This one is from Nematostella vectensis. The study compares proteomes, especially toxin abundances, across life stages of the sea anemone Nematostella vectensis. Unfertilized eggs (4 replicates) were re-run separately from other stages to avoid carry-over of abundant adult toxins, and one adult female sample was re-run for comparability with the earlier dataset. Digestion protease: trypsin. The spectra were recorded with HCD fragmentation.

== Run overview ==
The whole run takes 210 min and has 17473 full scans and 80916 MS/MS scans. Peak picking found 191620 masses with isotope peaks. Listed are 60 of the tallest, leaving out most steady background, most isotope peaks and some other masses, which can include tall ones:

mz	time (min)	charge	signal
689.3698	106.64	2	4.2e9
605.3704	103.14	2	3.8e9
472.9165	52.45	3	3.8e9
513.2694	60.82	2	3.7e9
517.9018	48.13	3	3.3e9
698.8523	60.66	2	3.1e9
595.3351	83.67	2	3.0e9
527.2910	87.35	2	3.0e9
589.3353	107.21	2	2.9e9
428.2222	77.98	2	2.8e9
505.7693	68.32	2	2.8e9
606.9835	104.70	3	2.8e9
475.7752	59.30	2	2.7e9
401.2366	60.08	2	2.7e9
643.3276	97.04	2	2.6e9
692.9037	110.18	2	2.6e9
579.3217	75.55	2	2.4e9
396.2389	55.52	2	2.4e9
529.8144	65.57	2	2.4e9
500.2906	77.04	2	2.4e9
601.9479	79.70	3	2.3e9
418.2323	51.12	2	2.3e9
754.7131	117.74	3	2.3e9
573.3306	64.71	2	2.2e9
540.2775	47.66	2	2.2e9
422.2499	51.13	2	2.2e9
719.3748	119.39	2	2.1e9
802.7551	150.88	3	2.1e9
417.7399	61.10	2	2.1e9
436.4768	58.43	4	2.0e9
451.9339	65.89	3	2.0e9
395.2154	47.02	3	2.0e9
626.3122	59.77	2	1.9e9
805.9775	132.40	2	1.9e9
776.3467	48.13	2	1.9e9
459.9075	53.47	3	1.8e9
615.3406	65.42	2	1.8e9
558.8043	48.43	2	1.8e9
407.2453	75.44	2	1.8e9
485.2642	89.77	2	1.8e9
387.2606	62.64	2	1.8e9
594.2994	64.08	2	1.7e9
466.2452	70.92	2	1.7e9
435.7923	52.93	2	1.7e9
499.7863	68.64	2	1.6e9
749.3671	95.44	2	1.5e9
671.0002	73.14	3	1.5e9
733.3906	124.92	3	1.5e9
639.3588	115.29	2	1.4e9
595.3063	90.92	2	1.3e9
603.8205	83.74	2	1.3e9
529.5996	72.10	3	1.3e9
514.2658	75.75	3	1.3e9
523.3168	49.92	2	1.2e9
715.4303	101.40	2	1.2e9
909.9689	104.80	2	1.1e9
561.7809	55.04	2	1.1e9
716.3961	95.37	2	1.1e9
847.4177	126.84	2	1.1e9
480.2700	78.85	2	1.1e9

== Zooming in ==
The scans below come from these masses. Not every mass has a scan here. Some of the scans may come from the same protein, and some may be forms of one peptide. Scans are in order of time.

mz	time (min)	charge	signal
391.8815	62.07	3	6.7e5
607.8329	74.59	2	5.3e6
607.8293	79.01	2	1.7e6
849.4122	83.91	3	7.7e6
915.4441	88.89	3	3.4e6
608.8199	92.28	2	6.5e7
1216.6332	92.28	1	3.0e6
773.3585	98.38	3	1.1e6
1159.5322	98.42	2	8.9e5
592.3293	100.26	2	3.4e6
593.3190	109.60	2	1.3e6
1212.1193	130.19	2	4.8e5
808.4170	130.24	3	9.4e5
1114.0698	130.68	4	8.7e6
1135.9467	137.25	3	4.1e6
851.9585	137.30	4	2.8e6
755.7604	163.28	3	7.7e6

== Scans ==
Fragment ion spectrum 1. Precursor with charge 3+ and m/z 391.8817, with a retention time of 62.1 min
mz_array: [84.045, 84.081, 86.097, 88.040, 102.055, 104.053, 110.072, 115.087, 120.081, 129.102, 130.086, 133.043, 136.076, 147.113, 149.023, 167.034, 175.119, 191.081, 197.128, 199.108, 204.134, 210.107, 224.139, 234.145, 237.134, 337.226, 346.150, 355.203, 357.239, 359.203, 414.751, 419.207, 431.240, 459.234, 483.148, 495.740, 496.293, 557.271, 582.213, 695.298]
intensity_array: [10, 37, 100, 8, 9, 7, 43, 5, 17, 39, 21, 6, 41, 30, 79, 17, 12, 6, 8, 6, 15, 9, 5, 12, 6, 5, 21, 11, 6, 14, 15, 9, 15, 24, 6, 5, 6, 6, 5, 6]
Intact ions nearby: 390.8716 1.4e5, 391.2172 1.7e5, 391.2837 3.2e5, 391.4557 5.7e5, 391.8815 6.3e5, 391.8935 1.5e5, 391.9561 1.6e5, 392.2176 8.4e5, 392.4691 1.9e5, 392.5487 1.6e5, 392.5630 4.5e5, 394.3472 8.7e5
Rank 1: QLIIEASPM[Oxidation]R
Match confidence: tentative
Peak labels: 84.045 -> immonium E-H2O, 86.097 -> immonium L/I, 102.055 -> immonium E, 104.053 -> immonium M, 175.119 -> y1, 210.107 -> y3++, 224.139 -> b2-H2O, 337.226 -> b3-H2O, 419.207 -> y3

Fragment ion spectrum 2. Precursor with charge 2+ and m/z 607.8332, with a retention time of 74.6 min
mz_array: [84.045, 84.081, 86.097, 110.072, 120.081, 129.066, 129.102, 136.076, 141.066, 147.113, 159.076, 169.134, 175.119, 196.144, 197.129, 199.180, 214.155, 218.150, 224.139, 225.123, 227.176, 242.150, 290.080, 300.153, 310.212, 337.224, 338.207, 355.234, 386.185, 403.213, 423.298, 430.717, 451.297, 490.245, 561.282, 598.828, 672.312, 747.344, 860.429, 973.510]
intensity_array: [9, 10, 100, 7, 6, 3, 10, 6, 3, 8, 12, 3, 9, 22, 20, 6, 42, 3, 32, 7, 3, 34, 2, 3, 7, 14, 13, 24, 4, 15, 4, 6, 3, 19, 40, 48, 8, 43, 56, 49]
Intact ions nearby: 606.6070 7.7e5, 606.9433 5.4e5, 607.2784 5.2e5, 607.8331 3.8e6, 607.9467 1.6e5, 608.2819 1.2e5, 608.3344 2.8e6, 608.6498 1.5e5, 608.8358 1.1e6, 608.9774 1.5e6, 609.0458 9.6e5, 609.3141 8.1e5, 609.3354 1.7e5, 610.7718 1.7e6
Rank 1: QLIIE[Carbamidomethyl]ASPMR
Match confidence: good
Peak labels: 84.045 -> immonium Q-NH3, 86.097 -> immonium L/I, 141.066 -> int. AS-H2O, 159.076 -> int. AS, 175.119 -> y1, 199.180 -> int. LI-CO, 214.155 -> a2, 224.139 -> b2-H2O, 225.123 -> b2-NH3, 227.176 -> int. LI, 242.150 -> b2, 300.153 -> int. IE[Carbamidomethyl], 337.224 -> b3-H2O, 338.207 -> b3-NH3, 355.234 -> b3, 386.185 -> y3-NH3, 403.213 -> y3, 430.717 -> y7++, 490.245 -> y4, 561.282 -> y5, 598.828 -> prec-H2O++, 747.344 -> y6, 860.429 -> y7, 973.510 -> y8

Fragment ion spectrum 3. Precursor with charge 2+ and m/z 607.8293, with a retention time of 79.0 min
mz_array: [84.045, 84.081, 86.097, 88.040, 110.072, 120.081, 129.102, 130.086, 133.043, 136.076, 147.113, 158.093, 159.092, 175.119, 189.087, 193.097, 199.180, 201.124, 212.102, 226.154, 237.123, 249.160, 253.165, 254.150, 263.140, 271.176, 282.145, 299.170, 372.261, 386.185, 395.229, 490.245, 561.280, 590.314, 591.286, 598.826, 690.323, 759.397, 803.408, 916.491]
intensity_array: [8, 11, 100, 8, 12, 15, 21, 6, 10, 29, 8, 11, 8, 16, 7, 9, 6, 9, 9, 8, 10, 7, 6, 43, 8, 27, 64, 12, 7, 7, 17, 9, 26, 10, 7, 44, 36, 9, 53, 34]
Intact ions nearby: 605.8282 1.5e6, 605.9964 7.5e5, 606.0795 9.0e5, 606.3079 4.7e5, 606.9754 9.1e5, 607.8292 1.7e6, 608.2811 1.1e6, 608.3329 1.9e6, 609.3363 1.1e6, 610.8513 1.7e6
Rank 1: [Carbamidomethyl]-QLIIEASPMR
Match confidence: speculative
Peak labels: 84.045 -> immonium E-H2O, 86.097 -> immonium L/I, 158.093 -> a1, 175.119 -> y1, 271.176 -> a2, 282.145 -> b2-NH3, 299.170 -> b2, 386.185 -> y3-NH3, 395.229 -> b3-NH3, 490.245 -> y4, 561.280 -> y5, 598.826 -> prec-H2O++, 690.323 -> y6, 803.408 -> y7, 916.491 -> y8

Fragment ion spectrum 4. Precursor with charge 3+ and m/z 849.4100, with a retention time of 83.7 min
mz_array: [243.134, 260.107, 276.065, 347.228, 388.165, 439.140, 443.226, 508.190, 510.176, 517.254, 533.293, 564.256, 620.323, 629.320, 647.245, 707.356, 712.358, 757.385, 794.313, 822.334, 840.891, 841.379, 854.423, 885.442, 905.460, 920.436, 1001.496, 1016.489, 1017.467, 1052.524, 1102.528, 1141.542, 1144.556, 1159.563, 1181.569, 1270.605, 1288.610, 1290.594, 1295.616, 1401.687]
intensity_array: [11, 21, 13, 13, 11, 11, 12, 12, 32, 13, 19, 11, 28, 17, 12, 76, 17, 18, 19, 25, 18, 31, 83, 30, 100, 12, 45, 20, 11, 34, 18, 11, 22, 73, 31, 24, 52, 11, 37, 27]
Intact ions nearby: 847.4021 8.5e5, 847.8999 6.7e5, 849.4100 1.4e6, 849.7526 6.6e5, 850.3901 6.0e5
Rank 1: VKENSAQQMQIEGTFFSSGETVK selected as M+1
Match confidence: good
Peak labels: 243.134 -> int. IE, 260.107 -> int. QM, 347.228 -> y3, 388.165 -> int. QQM, 443.226 -> b8++, 533.293 -> y5, 564.256 -> b10-NH3++, 620.323 -> y6, 629.320 -> b6, 707.356 -> y7, 757.385 -> b7, 854.423 -> y8, 885.442 -> b8, 1001.496 -> y9, 1016.489 -> b9, 1102.528 -> y10, 1141.542 -> y11-H2O, 1144.556 -> b10, 1159.563 -> y11, 1270.605 -> y12-H2O, 1288.610 -> y12, 1401.687 -> y13

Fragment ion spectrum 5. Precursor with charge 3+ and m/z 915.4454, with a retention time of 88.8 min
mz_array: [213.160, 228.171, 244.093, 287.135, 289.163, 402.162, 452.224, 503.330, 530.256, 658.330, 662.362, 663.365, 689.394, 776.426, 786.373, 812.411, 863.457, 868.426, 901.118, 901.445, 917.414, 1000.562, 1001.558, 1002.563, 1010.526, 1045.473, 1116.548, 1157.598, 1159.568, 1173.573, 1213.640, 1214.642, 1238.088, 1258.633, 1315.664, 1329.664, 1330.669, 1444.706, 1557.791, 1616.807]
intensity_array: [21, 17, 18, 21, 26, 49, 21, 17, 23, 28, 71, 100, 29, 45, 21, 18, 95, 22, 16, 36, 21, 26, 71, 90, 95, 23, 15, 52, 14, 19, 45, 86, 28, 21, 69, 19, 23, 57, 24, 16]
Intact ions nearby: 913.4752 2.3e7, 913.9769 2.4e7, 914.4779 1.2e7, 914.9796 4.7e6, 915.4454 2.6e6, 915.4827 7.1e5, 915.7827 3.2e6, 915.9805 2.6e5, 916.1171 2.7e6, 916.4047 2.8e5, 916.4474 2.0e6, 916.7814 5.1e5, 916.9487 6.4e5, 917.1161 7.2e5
Rank 1: no reliable match

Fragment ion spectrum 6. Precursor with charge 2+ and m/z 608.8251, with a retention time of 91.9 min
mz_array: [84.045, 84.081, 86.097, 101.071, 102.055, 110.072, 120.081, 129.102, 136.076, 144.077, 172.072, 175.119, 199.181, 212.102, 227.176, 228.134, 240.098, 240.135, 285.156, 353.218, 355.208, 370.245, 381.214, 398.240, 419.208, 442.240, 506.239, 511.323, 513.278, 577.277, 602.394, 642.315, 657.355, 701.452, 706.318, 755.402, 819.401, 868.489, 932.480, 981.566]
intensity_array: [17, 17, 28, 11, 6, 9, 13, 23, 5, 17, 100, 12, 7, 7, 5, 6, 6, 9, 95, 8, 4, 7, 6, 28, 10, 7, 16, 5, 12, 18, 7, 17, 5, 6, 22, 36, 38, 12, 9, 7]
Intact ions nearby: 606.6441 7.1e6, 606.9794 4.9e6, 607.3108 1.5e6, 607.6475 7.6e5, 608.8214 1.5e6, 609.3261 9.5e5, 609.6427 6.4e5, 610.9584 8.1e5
Rank 1: [Carbamyl]-QLIIEASPM[Oxidation]R
Match confidence: good
Peak labels: 84.045 -> immonium E-H2O, 86.097 -> immonium L/I, 101.071 -> immonium Q, 102.055 -> immonium E, 144.077 -> a1, 172.072 -> b1, 175.119 -> y1, 199.181 -> int. LI-CO, 227.176 -> int. LI, 285.156 -> b2, 355.208 -> y3-CH4SO, 370.245 -> a3, 381.214 -> b3-NH3, 398.240 -> b3, 419.208 -> y3, 442.240 -> y4-CH4SO, 506.239 -> y4, 511.323 -> b4, 513.278 -> y5-CH4SO, 577.277 -> y5, 642.315 -> y6-CH4SO, 706.318 -> y6, 755.402 -> y7-CH4SO, 819.401 -> y7, 868.489 -> y8-CH4SO, 932.480 -> y8, 981.566 -> y9-CH4SO

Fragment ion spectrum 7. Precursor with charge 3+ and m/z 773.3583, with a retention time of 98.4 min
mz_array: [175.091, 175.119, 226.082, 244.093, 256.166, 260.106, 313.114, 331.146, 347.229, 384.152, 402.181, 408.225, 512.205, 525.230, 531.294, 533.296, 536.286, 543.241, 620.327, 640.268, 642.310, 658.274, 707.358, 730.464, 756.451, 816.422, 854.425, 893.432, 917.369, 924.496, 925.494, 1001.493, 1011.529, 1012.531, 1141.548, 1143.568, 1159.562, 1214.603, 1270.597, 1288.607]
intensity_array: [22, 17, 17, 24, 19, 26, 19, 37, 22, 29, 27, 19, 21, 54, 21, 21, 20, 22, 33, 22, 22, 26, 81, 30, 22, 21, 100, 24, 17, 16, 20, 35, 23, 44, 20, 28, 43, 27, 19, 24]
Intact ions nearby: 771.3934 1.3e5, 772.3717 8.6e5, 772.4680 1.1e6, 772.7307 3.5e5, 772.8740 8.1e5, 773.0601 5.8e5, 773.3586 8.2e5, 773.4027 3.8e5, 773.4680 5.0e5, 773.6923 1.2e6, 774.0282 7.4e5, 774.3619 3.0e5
Rank 1: ENSAQQMQIEGTFFSSGETVK
Match confidence: firm
Peak labels: 226.082 -> b2-H2O, 244.093 -> b2, 260.106 -> int. QM, 313.114 -> b3-H2O, 347.229 -> y3, 384.152 -> b4-H2O, 512.205 -> b5-H2O, 533.296 -> y5, 620.327 -> y6, 640.268 -> b6-H2O, 658.274 -> b6, 707.358 -> y7, 854.425 -> y8, 917.369 -> b8, 1001.493 -> y9, 1141.548 -> y11-H2O, 1159.562 -> y11, 1270.597 -> y12-H2O, 1288.607 -> y12

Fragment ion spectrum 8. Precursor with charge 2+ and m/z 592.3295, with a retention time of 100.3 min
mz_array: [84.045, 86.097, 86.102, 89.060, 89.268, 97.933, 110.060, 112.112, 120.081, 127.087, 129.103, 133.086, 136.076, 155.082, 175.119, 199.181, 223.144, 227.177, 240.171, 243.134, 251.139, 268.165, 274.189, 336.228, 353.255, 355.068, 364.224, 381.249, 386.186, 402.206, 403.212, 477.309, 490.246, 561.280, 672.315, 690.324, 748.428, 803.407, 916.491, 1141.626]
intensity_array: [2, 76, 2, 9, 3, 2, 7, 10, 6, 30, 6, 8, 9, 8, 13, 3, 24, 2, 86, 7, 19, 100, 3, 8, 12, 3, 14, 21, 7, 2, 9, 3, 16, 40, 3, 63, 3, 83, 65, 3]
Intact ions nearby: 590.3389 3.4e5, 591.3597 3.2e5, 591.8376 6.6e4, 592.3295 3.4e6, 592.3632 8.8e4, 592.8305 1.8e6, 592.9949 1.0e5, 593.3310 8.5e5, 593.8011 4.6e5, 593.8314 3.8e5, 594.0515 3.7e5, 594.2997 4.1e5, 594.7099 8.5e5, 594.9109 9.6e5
Compared with scan 2, the neutral mass is about 31.01 Da lighter. The peaks in common include scan 2's y1, y3, y4 and y5.
Rank 1: [Delta:H(2)C(2)]-QLIIEASPMR
Match confidence: fair
Peak labels: 84.045 -> immonium E-H2O, 86.097 -> immonium L/I, 127.087 -> a1, 155.082 -> b1, 175.119 -> y1, 199.181 -> int. LI-CO, 227.177 -> int. LI, 240.171 -> a2, 243.134 -> int. IE, 251.139 -> b2-NH3, 268.165 -> b2, 353.255 -> a3, 364.224 -> b3-NH3, 381.249 -> b3, 386.186 -> y3-NH3, 402.206 -> y7++, 403.212 -> y3, 477.309 -> b4-NH3, 490.246 -> y4, 561.280 -> y5, 672.315 -> y6-H2O, 690.324 -> y6, 803.407 -> y7, 916.491 -> y8

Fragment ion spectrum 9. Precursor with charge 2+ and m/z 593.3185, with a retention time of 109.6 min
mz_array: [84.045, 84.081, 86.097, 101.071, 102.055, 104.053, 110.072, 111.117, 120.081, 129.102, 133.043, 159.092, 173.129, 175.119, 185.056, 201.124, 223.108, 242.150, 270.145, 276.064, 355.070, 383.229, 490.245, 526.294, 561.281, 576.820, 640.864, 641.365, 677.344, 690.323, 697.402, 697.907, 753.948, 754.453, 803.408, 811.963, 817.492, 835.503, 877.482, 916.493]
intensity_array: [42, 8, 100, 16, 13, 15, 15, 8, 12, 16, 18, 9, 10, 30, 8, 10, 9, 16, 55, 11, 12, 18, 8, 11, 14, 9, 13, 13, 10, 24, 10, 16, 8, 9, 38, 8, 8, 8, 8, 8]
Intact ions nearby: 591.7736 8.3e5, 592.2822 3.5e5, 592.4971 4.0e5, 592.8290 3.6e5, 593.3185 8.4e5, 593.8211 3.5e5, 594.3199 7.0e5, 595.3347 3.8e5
Relative to scan 2, this peptide measures about 29.03 Da lighter. Recurring here: scan 2's y1, y4 and y5.
Rank 1: [Formyl]-QLIIEASPMR
Match confidence: good
Peak labels: 84.045 -> immonium E-H2O, 86.097 -> immonium L/I, 101.071 -> immonium Q, 102.055 -> immonium E, 104.053 -> immonium M, 175.119 -> y1, 242.150 -> a2, 270.145 -> b2, 383.229 -> b3, 490.245 -> y4, 561.281 -> y5, 690.323 -> y6, 803.408 -> y7, 916.493 -> y8

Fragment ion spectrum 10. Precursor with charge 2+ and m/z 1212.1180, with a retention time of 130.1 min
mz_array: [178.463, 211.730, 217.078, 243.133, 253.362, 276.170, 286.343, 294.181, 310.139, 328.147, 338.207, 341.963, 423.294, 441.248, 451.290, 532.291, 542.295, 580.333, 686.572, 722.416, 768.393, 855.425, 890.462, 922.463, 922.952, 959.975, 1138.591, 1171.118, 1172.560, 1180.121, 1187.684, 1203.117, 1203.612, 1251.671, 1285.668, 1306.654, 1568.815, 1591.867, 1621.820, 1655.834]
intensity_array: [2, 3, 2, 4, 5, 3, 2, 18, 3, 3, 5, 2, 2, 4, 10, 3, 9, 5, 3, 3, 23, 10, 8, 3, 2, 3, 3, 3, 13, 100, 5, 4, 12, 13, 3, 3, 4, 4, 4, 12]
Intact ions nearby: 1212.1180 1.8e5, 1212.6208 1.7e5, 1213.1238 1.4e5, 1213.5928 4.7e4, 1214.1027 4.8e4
Rank 1: [Gln->pyro-Glu]-QLIIEASPM[Oxidation]RLPGYSPETFFK
Match confidence: firm
Peak labels: 243.133 -> int. IE, 276.170 -> y2-H2O, 294.181 -> y2, 310.139 -> int. PET-H2O, 328.147 -> int. PET, 338.207 -> b3, 423.294 -> a4, 441.248 -> y3, 451.290 -> b4, 542.295 -> y4, 580.333 -> b5, 768.393 -> y6, 855.425 -> y7, 922.463 -> y16++, 1138.591 -> b10, 1172.560 -> y10, 1180.121 -> prec-CH4SO++, 1187.684 -> b11-CH4SO, 1203.117 -> prec-H2O++, 1203.612 -> prec-NH3++, 1251.671 -> b11, 1568.815 -> b14, 1655.834 -> b15

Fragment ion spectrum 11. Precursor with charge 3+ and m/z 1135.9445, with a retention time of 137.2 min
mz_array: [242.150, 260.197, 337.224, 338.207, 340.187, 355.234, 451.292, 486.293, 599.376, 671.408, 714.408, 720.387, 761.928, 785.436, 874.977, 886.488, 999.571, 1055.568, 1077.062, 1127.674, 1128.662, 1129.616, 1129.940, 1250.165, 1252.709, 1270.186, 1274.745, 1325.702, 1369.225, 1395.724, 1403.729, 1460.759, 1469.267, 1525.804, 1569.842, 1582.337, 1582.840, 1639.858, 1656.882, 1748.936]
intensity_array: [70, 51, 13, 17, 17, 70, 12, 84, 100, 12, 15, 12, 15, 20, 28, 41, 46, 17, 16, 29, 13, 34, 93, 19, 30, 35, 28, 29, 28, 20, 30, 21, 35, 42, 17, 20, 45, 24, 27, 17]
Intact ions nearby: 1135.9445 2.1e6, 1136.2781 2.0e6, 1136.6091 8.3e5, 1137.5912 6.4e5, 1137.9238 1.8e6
Rank 1: QLIIEASPMRLPGYSPETFFKLTADLPELK selected as M+1
Match confidence: firm
Peak labels: 242.150 -> b2, 260.197 -> y2, 337.224 -> b3-H2O, 338.207 -> b3-NH3, 340.187 -> int. LPE, 355.234 -> b3, 451.292 -> b4-NH3, 486.293 -> y4, 599.376 -> y5, 714.408 -> y6, 761.928 -> y13++, 785.436 -> y7, 874.977 -> y15++, 886.488 -> y8, 999.571 -> y9, 1077.062 -> y19++, 1127.674 -> y10, 1129.616 -> prec-H2O+++, 1129.940 -> prec-NH3+++, 1252.709 -> b11, 1274.745 -> y11, 1325.702 -> y23++, 1369.225 -> y24++, 1395.724 -> y25-H2O++, 1403.729 -> b25++, 1460.759 -> y26-NH3++, 1469.267 -> y26++, 1525.804 -> y27++, 1569.842 -> b14, 1582.337 -> y28++, 1582.840 -> y28++ 13C, 1639.858 -> b15-NH3, 1656.882 -> b15, 1748.936 -> y15

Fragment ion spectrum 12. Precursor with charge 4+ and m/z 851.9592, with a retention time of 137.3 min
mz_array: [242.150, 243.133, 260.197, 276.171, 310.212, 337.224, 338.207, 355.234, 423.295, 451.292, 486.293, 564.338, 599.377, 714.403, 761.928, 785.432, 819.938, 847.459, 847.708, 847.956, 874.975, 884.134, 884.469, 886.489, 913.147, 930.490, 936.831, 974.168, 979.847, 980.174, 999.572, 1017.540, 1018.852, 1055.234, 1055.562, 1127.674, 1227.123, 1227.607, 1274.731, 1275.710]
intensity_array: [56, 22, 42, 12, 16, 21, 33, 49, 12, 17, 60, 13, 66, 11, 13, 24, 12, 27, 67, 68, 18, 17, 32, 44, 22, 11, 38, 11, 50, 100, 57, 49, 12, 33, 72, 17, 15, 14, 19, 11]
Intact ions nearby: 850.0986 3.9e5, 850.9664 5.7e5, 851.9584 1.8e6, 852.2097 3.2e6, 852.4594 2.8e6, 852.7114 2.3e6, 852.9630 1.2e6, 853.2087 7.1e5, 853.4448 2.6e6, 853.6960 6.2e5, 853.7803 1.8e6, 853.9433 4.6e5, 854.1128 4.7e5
Rank 1: QLIIEASPMRLPGYSPETFFKLTADLPELK
Match confidence: firm
Peak labels: 242.150 -> b2, 243.133 -> int. IE, 260.197 -> y2, 276.171 -> int. FK, 337.224 -> b3-H2O, 338.207 -> b3-NH3, 355.234 -> b3, 451.292 -> b4-NH3, 486.293 -> y4, 564.338 -> y10++, 599.377 -> y5, 714.403 -> y6, 761.928 -> y13++, 785.432 -> y7, 819.938 -> b15-H2O++, 847.459 -> prec-H2O++++, 847.708 -> prec-NH3++++, 847.956 -> prec-NH3++++ 13C, 874.975 -> y15++, 884.134 -> y23+++, 884.469 -> y23+++ 13C, 886.489 -> y8, 913.147 -> y24+++, 936.831 -> y25+++, 979.847 -> y26+++, 980.174 -> y26+++ 13C, 999.572 -> y9, 1017.540 -> y27+++, 1055.234 -> y28+++, 1055.562 -> y28+++ 13C, 1127.674 -> y10, 1274.731 -> y11

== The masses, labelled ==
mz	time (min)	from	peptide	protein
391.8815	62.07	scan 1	QLIIEASPM[Oxidation]R (uncertain)	Vitellogenin (A7S177), if the peptide is right
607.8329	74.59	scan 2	QLIIE[Carbamidomethyl]ASPMR	Vitellogenin (A7S177)
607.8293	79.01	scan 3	[Carbamidomethyl]-QLIIEASPMR (only a guess)	Vitellogenin (A7S177), if the peptide is right
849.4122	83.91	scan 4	VKENSAQQMQIEGTFFSSGETVK selected as M+1	Vitellogenin (A7S177)
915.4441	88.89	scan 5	unknown	-
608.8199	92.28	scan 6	[Carbamyl]-QLIIEASPM[Oxidation]R	Vitellogenin (A7S177)
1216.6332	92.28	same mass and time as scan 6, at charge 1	[Carbamyl]-QLIIEASPM[Oxidation]R	Vitellogenin (A7S177)
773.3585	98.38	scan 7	ENSAQQMQIEGTFFSSGETVK	Vitellogenin (A7S177)
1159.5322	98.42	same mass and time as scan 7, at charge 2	ENSAQQMQIEGTFFSSGETVK	Vitellogenin (A7S177)
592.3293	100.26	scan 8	[Delta:H(2)C(2)]-QLIIEASPMR (uncertain)	Vitellogenin (A7S177), if the peptide is right
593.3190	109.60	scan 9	[Formyl]-QLIIEASPMR	Vitellogenin (A7S177)
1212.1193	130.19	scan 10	[Gln->pyro-Glu]-QLIIEASPM[Oxidation]RLPGYSPETFFK	Vitellogenin (A7S177)
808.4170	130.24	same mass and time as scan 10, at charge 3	[Gln->pyro-Glu]-QLIIEASPM[Oxidation]RLPGYSPETFFK	Vitellogenin (A7S177)
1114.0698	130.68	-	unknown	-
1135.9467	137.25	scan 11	QLIIEASPMRLPGYSPETFFKLTADLPELK selected as M+1	Vitellogenin (A7S177)
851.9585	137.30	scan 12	QLIIEASPMRLPGYSPETFFKLTADLPELK	Vitellogenin (A7S177)
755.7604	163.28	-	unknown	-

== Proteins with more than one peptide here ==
- Scans 2, 4, 6, 7, 9, 10, 11 and 12: 5 peptides of Vitellogenin (NEMVEDRAFT_v1g205229, A7S177). These scans cover residues 1126-1148 and 1163-1192 of its 1488 residues. Scans 1, 3 and 8 may belong here too.